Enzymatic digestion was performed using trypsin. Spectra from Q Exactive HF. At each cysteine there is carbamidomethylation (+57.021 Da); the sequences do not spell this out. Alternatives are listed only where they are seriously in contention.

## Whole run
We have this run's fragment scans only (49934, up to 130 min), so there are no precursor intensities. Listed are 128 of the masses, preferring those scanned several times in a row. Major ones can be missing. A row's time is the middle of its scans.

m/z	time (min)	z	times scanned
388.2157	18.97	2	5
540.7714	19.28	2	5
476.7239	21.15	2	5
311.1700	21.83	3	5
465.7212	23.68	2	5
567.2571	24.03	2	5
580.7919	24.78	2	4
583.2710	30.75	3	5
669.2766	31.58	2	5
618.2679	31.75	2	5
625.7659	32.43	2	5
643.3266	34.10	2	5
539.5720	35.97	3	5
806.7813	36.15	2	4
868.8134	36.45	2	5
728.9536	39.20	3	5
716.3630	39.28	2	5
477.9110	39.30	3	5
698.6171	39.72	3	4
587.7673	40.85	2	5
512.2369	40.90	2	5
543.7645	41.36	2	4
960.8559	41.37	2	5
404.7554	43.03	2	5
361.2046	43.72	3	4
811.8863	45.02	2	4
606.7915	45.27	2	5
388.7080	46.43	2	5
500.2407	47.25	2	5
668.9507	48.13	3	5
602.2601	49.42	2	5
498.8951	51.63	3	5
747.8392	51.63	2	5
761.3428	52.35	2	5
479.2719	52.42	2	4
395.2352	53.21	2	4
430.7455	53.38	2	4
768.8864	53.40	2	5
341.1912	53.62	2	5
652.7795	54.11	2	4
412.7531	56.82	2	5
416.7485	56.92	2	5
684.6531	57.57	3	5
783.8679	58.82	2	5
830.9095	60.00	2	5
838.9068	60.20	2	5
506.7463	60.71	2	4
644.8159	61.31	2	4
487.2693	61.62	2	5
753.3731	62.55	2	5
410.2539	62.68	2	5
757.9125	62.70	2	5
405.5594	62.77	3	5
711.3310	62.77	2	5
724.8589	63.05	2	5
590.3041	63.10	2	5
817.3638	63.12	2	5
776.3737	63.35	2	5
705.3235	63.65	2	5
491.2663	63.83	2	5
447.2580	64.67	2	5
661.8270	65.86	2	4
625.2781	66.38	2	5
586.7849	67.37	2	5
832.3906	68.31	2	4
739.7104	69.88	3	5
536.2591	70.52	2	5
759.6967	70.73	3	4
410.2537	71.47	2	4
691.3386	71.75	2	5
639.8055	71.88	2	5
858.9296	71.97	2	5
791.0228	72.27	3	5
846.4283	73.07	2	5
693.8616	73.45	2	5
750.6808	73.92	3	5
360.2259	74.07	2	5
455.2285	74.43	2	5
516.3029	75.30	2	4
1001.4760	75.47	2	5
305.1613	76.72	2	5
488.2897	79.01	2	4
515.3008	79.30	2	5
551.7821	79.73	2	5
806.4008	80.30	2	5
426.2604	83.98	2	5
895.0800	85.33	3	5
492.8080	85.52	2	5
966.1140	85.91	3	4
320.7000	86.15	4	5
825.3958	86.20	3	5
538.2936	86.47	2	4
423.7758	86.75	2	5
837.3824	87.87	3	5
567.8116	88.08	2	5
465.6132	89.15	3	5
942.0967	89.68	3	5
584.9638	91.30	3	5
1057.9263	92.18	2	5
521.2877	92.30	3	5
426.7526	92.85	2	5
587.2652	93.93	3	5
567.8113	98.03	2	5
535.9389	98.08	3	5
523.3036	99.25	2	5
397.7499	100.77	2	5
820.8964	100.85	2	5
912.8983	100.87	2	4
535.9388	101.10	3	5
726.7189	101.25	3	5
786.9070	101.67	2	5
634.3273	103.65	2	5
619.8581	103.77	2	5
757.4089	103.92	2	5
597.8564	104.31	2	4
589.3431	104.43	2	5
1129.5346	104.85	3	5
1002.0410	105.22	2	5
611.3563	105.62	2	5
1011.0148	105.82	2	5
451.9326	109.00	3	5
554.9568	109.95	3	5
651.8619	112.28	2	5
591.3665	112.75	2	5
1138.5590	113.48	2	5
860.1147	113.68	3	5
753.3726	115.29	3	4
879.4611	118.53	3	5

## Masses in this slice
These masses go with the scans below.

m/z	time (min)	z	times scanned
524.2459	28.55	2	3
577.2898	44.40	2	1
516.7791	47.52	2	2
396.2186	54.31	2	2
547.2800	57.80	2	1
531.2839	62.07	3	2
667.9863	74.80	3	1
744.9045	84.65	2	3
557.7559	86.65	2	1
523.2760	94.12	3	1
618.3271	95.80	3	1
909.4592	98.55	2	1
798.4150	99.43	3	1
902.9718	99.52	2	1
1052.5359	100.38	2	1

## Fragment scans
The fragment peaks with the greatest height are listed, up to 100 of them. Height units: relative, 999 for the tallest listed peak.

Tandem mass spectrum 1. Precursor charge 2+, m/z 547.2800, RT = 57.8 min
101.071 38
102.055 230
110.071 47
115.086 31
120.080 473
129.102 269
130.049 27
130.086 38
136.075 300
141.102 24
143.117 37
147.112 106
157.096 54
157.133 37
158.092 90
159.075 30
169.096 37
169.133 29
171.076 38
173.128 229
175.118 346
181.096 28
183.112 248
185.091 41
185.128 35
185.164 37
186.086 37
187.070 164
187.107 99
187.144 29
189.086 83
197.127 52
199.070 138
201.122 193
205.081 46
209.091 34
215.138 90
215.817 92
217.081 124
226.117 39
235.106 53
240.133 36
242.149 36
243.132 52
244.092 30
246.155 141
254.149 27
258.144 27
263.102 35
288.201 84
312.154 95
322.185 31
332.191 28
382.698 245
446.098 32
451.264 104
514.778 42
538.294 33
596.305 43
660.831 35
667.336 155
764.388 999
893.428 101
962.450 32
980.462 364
Interpretation: ISEPSEYIR
Confidence in the match: 99%
Fragment assignments: immonium E at 102.06; immonium Y at 136.08; int. PS-CO at 157.10; y1-NH3 at 158.09; a2 at 173.13; y1 at 175.12; b2-H2O at 183.11; int. PS at 185.09; int. SE-CO at 189.09; int. SE-H2O at 199.07; b2 at 201.12; int. SE at 217.08; y2 at 288.20; b3-H2O at 312.15; y6++ at 382.70; y3 at 451.26; y5 at 667.34; y6 at 764.39; y7 at 893.43; y8-H2O at 962.45; y8 at 980.46

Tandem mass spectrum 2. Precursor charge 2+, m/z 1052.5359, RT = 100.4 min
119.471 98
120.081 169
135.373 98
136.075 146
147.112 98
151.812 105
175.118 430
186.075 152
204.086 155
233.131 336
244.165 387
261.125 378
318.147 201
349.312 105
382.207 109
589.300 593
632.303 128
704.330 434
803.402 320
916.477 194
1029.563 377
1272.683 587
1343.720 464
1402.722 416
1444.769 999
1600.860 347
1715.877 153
Interpretation: M(ox)LGADGVTAGSVLLVDSVNNR
Confidence in the match: 99%
Fragment assignments: y1 at 175.12; a2 at 233.13; b2 at 261.13; b3 at 318.15; y5 at 589.30; y6 at 704.33; y7 at 803.40; y8 at 916.48; y9 at 1029.56; y12 at 1272.68; y13 at 1343.72; y14 at 1444.77; y16 at 1600.86; y17 at 1715.88

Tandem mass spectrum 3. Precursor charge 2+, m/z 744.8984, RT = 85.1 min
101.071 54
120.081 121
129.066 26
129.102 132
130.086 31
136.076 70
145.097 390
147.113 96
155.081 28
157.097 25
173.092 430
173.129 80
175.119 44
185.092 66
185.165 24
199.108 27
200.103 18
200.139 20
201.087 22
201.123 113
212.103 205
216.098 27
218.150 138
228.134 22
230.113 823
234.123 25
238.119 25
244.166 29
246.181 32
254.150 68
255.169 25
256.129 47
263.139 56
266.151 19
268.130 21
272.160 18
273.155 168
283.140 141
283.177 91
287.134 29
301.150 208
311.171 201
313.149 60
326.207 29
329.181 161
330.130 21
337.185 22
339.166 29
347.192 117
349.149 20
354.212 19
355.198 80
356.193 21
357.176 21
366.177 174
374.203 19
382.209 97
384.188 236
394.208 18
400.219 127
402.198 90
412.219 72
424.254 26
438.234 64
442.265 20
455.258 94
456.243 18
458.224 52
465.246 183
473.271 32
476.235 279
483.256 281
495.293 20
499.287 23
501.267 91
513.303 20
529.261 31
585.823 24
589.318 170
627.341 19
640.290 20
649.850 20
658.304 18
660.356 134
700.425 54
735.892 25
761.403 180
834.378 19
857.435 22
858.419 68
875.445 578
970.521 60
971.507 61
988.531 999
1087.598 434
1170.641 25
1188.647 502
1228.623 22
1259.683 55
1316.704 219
Interpretation: TAGATVINTAIEEAK
Confidence in the match: 99%
Fragment assignments: int. AG-CO at 101.07; int. AG at 129.07; y1-H2O at 129.10; y1-NH3 at 130.09; a2 at 145.10; y1 at 147.11; b2-H2O at 155.08; b2 at 173.09; int. AGA at 200.10; y2-H2O at 200.14; int. EA at 201.09; y2-NH3 at 201.12; b3-H2O at 212.10; int. NT at 216.10; y2 at 218.15; int. IN at 228.13; b3 at 230.11; int. ATV-H2O at 254.15; int. ATV at 272.16; a4 at 273.16; b4-H2O at 283.14; int. NTA at 287.13; b4 at 301.15; y3-H2O at 329.18; int. EEA at 330.13; y3 at 347.19; a5 at 374.20; b5-H2O at 384.19; int. INTA at 400.22; b5 at 402.20; y4-H2O at 458.22; a6 at 473.27; y4 at 476.24; b6-H2O at 483.26; b6 at 501.27; y11-H2O++ at 585.82; y5 at 589.32; y13-H2O++ at 649.85; y6 at 660.36; prec-H2O++ at 735.89; y7 at 761.40; y8-H2O at 857.44; y8-NH3 at 858.42; y8 at 875.45; y9-H2O at 970.52; y9-NH3 at 971.51; y9 at 988.53; y10 at 1087.60; y11-H2O at 1170.64; y11 at 1188.65; y12 at 1259.68; y13 at 1316.70

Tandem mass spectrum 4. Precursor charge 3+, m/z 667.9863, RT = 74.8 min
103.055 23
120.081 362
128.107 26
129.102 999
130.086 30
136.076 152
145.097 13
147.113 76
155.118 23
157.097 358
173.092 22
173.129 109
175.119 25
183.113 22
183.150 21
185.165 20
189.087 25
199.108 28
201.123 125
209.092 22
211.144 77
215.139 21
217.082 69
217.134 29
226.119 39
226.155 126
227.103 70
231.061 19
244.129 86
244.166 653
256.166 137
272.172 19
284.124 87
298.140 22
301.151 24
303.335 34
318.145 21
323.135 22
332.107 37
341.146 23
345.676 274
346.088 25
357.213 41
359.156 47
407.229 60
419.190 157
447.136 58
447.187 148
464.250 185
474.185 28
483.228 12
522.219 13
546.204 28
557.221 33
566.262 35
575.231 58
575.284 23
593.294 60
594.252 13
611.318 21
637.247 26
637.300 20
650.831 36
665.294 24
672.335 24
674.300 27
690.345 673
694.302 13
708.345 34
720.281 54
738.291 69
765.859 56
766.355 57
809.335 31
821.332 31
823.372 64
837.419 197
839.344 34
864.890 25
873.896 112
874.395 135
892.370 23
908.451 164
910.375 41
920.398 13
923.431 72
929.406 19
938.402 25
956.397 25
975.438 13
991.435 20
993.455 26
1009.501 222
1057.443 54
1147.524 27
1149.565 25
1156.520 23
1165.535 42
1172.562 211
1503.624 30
Interpretation: no reliable match

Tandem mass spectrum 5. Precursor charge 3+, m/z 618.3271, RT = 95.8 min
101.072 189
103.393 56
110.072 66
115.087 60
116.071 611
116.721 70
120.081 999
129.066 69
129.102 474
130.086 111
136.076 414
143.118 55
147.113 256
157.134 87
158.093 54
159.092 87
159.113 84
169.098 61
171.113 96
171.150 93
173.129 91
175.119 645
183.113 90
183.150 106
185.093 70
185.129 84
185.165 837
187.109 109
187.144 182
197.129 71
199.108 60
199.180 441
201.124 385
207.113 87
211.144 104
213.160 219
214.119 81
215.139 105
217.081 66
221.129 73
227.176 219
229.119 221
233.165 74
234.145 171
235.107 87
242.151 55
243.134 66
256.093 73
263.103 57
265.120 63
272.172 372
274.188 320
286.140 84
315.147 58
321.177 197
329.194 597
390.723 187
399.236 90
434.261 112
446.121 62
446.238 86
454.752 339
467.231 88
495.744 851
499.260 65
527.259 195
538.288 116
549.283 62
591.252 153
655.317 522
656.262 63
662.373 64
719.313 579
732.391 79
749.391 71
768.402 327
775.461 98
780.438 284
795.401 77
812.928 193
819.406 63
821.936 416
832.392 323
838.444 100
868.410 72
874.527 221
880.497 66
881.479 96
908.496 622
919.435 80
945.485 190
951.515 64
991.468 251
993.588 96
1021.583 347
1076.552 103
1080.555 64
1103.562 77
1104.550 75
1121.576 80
Interpretation: LDNRPLAQLLQM(ox)DGPR
Confidence in the match: 99%
Fragment assignments: immonium Q at 101.07; y1-NH3 at 158.09; y1 at 175.12; a2 at 201.12; b2 at 229.12; y2 at 272.17; y3 at 329.19; b7++ at 390.72; b8-NH3++ at 446.24; b8++ at 454.75; b4 at 499.26; y5-CH4SO at 527.26; y5 at 591.25; y6-CH4SO at 655.32; y6 at 719.31; y7-CH4SO at 768.40; b7 at 780.44; y14++ at 812.93; y7 at 832.39; a8 at 880.50; y8-CH4SO at 881.48; b8 at 908.50; y8 at 945.49; a9 at 993.59; b9 at 1021.58

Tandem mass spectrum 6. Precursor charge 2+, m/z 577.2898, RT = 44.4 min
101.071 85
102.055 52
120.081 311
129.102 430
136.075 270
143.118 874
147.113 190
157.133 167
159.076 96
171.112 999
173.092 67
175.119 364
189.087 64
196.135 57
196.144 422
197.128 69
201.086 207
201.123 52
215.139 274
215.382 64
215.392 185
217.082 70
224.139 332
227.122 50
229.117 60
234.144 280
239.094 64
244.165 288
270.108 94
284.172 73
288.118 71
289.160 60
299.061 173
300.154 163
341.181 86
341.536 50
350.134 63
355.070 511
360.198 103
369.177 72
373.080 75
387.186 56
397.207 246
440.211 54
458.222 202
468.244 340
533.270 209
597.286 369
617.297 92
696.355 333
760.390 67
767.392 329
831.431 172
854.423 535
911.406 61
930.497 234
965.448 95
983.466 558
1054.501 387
Interpretation: VAESAVEAYSK
Confidence in the match: 99%
Fragment assignments: immonium E at 102.06; y1-H2O at 129.10; immonium Y at 136.08; a2 at 143.12; y1 at 147.11; int. SA at 159.08; b2 at 171.11; int. AE-CO at 173.09; int. ES-CO at 189.09; int. AE at 201.09; int. VE-CO at 201.12; int. ES at 217.08; int. VE at 229.12; y2 at 234.14; int. AES-H2O at 270.11; int. AES at 288.12; b3 at 300.15; b4-H2O at 369.18; b4 at 387.19; y3 at 397.21; b5-H2O at 440.21; b5 at 458.22; y4 at 468.24; y5 at 597.29; y6 at 696.36; y7 at 767.39; y8 at 854.42; y9-H2O at 965.45; y9 at 983.47; y10 at 1054.50

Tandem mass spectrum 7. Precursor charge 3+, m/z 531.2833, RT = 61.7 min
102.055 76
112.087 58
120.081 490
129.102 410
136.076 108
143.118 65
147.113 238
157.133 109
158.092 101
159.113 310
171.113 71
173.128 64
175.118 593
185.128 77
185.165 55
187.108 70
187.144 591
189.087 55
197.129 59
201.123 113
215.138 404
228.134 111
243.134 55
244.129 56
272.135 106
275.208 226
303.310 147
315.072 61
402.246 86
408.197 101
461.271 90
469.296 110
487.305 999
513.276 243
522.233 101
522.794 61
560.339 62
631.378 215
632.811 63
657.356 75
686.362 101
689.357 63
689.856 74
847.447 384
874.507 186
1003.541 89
Interpretation: ITLNM(ox)GVSEAVADKK
Confidence in the match: 99%
Fragment assignments: immonium E at 102.06; y1-H2O at 129.10; y1 at 147.11; y3-NH3++ at 187.11; a2 at 187.14; b2-H2O at 197.13; b2 at 215.14; int. GVS at 244.13; y2 at 275.21; y4 at 461.27; y5 at 560.34; y6 at 631.38; y12++ at 632.81; y13-CH4SO++ at 657.36; y13++ at 689.36; y13++ iso1 at 689.86; y8 at 847.45; y10 at 1003.54

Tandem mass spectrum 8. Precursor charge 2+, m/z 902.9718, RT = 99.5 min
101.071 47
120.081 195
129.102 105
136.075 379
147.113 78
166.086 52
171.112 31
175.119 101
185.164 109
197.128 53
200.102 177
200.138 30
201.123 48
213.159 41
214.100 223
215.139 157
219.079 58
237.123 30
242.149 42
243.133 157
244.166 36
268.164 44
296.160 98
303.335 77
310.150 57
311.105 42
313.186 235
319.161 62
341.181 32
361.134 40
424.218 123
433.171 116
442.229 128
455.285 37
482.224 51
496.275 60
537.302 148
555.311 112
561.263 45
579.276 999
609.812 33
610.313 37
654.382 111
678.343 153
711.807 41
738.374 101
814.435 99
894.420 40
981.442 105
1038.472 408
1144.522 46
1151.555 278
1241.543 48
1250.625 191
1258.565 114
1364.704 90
Interpretation: ELAQLVLGSTDVPYGDK
Confidence in the match: 99%
Fragment assignments: immonium Q at 101.07; y1-H2O at 129.10; immonium Y at 136.08; y1 at 147.11; int. LG at 171.11; int. LV-CO at 185.16; int. VP at 197.13; int. AQ at 200.10; int. LV at 213.16; a2 at 215.14; int. QL at 242.15; b2 at 243.13; b3-H2O at 296.16; int. LAQ at 313.19; y3 at 319.16; int. GSTD at 361.13; b4-H2O at 424.22; int. PYGD at 433.17; b4 at 442.23; y4 at 482.22; b5-H2O at 537.30; b5 at 555.31; y5-H2O at 561.26; y5 at 579.28; b6 at 654.38; y6 at 678.34; y8 at 894.42; y9 at 981.44; y10 at 1038.47; y11 at 1151.56; y12 at 1250.63

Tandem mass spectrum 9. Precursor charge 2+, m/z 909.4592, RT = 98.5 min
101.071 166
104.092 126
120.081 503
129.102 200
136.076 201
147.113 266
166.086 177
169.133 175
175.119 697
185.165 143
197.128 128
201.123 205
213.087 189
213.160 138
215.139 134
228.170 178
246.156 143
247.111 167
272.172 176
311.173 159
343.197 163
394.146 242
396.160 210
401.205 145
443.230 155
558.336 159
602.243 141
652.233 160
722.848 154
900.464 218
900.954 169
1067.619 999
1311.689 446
Interpretation: VM(ox)M(ox)IDEPAILDQAIAR
Confidence in the match: 85%
Fragment assignments: immonium Q at 101.07; y1 at 175.12; y2 at 246.16; b2 at 247.11; b3 at 394.15; b4-CH4SO at 443.23; y5 at 558.34; prec-NH3++ at 900.95; y10 at 1067.62; y12 at 1311.69

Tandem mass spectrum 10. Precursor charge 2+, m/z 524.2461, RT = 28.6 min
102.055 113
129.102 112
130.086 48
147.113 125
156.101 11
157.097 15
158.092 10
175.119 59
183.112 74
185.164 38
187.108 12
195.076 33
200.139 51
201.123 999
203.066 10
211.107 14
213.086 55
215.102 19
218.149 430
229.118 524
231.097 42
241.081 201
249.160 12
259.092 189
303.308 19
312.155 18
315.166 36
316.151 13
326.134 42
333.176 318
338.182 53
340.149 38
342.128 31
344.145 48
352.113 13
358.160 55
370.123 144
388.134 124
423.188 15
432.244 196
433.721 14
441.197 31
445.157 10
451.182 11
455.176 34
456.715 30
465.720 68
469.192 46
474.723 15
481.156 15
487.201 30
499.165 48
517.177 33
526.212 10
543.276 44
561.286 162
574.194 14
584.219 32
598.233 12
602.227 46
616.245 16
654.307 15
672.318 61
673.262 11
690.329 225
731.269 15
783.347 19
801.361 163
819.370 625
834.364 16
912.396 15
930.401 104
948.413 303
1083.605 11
Interpretation: VEEEEVDAK
Confidence in the match: 99%
Fragment assignments: immonium E at 102.06; y1-H2O at 129.10; y1-NH3 at 130.09; y1 at 147.11; int. VD-CO at 187.11; y2-H2O at 200.14; a2 at 201.12; b2-H2O at 211.11; int. VD at 215.10; y2 at 218.15; b2 at 229.12; int. EE-CO at 231.10; int. EE-H2O at 241.08; int. EE at 259.09; y3-H2O at 315.17; y3-NH3 at 316.15; int. EVD-H2O at 326.13; y3 at 333.18; b3-H2O at 340.15; int. EVD at 344.15; b3 at 358.16; int. EEE-H2O at 370.12; int. EEE at 388.13; y4 at 432.24; b4-H2O at 469.19; b4 at 487.20; int. EEEE at 517.18; y5-H2O at 543.28; y5 at 561.29; b5-H2O at 598.23; b5 at 616.25; y6-H2O at 672.32; y6 at 690.33; y7-H2O at 801.36; y7 at 819.37; y8-H2O at 930.40; y8 at 948.41

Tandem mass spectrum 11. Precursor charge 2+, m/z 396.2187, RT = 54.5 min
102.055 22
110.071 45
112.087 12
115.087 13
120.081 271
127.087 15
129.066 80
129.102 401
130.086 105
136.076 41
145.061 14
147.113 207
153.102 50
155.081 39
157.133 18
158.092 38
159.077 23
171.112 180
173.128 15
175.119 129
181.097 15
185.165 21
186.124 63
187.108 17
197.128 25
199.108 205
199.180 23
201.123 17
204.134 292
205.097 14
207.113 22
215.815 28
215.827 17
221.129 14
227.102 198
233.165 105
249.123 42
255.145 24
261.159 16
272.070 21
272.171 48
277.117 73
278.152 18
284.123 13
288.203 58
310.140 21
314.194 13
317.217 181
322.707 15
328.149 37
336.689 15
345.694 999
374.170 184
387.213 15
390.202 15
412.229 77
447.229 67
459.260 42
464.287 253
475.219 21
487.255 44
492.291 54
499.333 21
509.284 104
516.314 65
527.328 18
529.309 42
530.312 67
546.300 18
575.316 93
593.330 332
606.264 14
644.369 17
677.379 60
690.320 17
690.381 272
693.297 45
Interpretation: TPEFLGK
Confidence in the match: 99%
Fragment assignments: immonium E at 102.06; immonium F at 120.08; y1-H2O at 129.10; y1-NH3 at 130.09; y1 at 147.11; a2 at 171.11; b2-H2O at 181.10; y2-H2O at 186.12; y2-NH3 at 187.11; b2 at 199.11; y2 at 204.13; int. PE at 227.10; int. FL-CO at 233.17; int. EF-CO at 249.12; int. FL at 261.16; int. EF at 277.12; b3-H2O at 310.14; y3 at 317.22; b3 at 328.15; y6-H2O++ at 336.69; y6++ at 345.69; int. PEF at 374.17; prec-H2O++ at 387.21; int. EFL at 390.20; y4 at 464.29; b4 at 475.22; int. PEFL at 487.26; y5-H2O at 575.32; y5 at 593.33; y6 at 690.38

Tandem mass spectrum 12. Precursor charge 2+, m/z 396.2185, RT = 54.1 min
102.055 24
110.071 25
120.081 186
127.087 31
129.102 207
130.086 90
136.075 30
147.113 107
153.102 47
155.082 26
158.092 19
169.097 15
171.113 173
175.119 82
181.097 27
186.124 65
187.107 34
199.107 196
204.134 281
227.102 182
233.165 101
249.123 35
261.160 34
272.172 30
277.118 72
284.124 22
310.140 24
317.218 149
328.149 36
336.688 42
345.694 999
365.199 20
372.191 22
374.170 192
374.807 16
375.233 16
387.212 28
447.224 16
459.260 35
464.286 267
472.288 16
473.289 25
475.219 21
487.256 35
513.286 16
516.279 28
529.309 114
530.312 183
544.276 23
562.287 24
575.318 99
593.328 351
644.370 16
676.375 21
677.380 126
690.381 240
Same precursor as scan 11 and at about the same time. The peaks in common include scan 11's b4, y1, y2, y3, y4, y5, y6 and y6++.
Interpretation: TPEFLGK
Confidence in the match: 99%
Fragment assignments: immonium E at 102.06; immonium F at 120.08; y1-H2O at 129.10; y1-NH3 at 130.09; y1 at 147.11; a2 at 171.11; b2-H2O at 181.10; y2-H2O at 186.12; y2-NH3 at 187.11; b2 at 199.11; y2 at 204.13; int. PE at 227.10; int. EF-CO at 249.12; int. EF at 277.12; b3-H2O at 310.14; y3 at 317.22; b3 at 328.15; y6-H2O++ at 336.69; y6++ at 345.69; int. PEF at 374.17; prec-H2O++ at 387.21; a4 at 447.22; y4 at 464.29; b4 at 475.22; int. PEFL at 487.26; int. PEFLG at 544.28; y5-H2O at 575.32; y5 at 593.33; y6 at 690.38
Likely co-fragmented peptide: IFGPVTR, 2+, precursor 395.23. Ions: y1 at 175.12; b2 at 261.16; y3 at 375.23; y4 at 472.29; y5 at 529.31; y6 at 676.38

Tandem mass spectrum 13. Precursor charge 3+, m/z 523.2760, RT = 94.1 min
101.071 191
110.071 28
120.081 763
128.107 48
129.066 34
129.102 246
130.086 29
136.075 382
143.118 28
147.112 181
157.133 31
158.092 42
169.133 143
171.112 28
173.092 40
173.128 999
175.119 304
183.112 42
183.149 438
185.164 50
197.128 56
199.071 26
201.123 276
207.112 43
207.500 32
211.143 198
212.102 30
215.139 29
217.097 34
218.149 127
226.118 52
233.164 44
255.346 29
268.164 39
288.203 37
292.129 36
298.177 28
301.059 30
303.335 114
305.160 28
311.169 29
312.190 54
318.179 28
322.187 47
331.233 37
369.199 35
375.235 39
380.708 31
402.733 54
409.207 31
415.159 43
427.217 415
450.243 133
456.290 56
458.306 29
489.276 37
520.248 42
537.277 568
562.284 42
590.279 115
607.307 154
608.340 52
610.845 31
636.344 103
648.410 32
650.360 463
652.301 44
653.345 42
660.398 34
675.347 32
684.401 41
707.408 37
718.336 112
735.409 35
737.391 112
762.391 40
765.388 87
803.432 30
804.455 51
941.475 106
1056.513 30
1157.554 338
Interpretation: TVPITDYQLSQFR
Confidence in the match: 99%
Fragment assignments: immonium Q at 101.07; immonium F at 120.08; immonium Y at 136.08; y1-NH3 at 158.09; int. VP-CO at 169.13; a2 at 173.13; y1 at 175.12; b2-H2O at 183.11; int. PI-CO at 183.15; int. VP at 197.13; b2 at 201.12; int. PI at 211.14; int. IT at 215.14; int. YQ at 292.13; b3 at 298.18; y2-NH3 at 305.16; int. PIT at 312.19; y2 at 322.19; y6-H2O++ at 380.71; int. PITD at 427.22; y3 at 450.24; y4-NH3 at 520.25; y4 at 537.28; int. PITDY at 590.28; y5 at 650.36; y11-H2O++ at 675.35; int. PITDYQ at 718.34; y7 at 941.48; y8 at 1056.51; y9 at 1157.55
Likely co-fragmented peptide: GGTEHLGLPVFNTVK, 3+, precursor 523.62. Ions: y1 at 147.11; y5 at 608.34; b7 at 652.30; y6 at 707.41; b8 at 765.39; y7 at 804.46

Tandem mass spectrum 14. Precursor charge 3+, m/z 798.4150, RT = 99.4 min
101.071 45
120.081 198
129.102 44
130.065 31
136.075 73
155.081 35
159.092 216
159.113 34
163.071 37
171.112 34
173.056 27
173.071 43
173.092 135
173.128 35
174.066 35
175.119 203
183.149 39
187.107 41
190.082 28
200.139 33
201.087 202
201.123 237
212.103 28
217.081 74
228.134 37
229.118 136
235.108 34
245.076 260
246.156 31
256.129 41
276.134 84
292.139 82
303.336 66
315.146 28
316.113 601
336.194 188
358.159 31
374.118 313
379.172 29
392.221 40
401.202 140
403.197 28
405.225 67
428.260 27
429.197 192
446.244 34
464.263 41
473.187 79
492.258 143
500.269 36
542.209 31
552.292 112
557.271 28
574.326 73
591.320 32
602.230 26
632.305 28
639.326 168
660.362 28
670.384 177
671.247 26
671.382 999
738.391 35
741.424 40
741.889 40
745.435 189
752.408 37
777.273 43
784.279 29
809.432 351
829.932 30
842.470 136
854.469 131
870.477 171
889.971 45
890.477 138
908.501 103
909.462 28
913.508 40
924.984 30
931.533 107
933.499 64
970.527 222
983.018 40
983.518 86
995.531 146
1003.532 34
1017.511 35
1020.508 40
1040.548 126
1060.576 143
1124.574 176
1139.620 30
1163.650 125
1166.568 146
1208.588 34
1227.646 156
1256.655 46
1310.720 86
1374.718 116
Interpretation: AEDIVSPGHIFPLM(ox)AQPGGTLAR
Confidence in the match: 99%
Fragment assignments: immonium Q at 101.07; immonium F at 120.08; a2 at 173.09; y1 at 175.12; b2 at 201.09; int. PGG at 212.10; y2 at 246.16; int. PGH at 292.14; b3 at 316.11; y7++ at 336.19; int. EDI at 358.16; int. SPGH at 379.17; a4 at 401.20; int. PGHI at 405.23; b4 at 429.20; int. PGHIF at 552.29; int. PLM(ox)AQ at 557.27; y6 at 574.33; y7 at 671.38; y9 at 870.48; y17++ at 889.97; y19++ at 983.02; y19++ iso1 at 983.52; y10 at 1017.51; y12-CH4SO at 1163.65; y12 at 1227.65; y13-CH4SO at 1310.72; y13 at 1374.72

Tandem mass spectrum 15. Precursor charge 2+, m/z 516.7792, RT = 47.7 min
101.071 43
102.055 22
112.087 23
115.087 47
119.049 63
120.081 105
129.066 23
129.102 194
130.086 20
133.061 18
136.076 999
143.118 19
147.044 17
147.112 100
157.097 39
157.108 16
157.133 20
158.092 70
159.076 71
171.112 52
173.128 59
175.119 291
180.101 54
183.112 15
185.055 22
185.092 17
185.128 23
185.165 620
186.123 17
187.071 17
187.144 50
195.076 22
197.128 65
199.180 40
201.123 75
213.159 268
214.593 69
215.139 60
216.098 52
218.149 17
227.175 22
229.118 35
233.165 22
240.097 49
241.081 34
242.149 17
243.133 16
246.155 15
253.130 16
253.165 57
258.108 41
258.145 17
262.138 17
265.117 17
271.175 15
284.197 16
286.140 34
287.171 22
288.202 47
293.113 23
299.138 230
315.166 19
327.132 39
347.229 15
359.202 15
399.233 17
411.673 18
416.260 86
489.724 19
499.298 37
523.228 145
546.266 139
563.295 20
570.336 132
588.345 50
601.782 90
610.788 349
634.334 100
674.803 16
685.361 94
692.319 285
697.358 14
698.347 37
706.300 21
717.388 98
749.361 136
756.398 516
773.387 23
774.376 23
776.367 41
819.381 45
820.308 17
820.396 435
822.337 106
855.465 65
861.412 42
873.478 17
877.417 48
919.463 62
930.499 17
Interpretation: IVADAM(ox)GALR
Confidence in the match: 99%
Fragment assignments: immonium R-NH3 at 112.09; y1-H2O at 157.11; y1-NH3 at 158.09; y1 at 175.12; a2 at 185.17; b2 at 213.16; int. GAL at 242.15; int. ADA at 258.11; y2-NH3 at 271.18; b3 at 284.20; int. VAD at 286.14; y2 at 288.20; y4-NH3 at 399.23; y4 at 416.26; y5-CH4SO at 499.30; y5-NH3 at 546.27; y5 at 563.30; y6-CH4SO at 570.34; y6 at 634.33; y7-CH4SO at 685.36; y7 at 749.36; y8-CH4SO at 756.40; y8 at 820.40; y9-CH4SO at 855.47; y9 at 919.46

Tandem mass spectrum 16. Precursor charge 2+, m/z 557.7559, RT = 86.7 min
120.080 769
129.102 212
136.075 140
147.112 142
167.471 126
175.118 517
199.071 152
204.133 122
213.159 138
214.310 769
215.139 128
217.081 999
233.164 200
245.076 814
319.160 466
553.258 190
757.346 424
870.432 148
Interpretation: DELGFSFN(deam)GK
Confidence in the match: 98%
Fragment assignments: immonium F at 120.08; y1-H2O at 129.10; y1 at 147.11; y2 at 204.13; a2 at 217.08; b2 at 245.08; y3 at 319.16; y5 at 553.26; y7 at 757.35; y8 at 870.43

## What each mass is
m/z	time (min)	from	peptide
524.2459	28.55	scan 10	VEEEEVDAK
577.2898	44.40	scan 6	VAESAVEAYSK
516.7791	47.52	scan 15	IVADAM(ox)GALR
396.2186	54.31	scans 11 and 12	TPEFLGK
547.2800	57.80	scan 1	ISEPSEYIR
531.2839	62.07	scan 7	ITLNM(ox)GVSEAVADKK
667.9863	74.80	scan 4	unassigned
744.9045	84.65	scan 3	TAGATVINTAIEEAK
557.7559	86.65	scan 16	DELGFSFN(deam)GK
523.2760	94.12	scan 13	TVPITDYQLSQFR
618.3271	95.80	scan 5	LDNRPLAQLLQM(ox)DGPR
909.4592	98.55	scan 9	VM(ox)M(ox)IDEPAILDQAIAR
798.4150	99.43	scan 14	AEDIVSPGHIFPLM(ox)AQPGGTLAR
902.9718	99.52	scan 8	ELAQLVLGSTDVPYGDK
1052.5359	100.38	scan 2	M(ox)LGADGVTAGSVLLVDSVNNR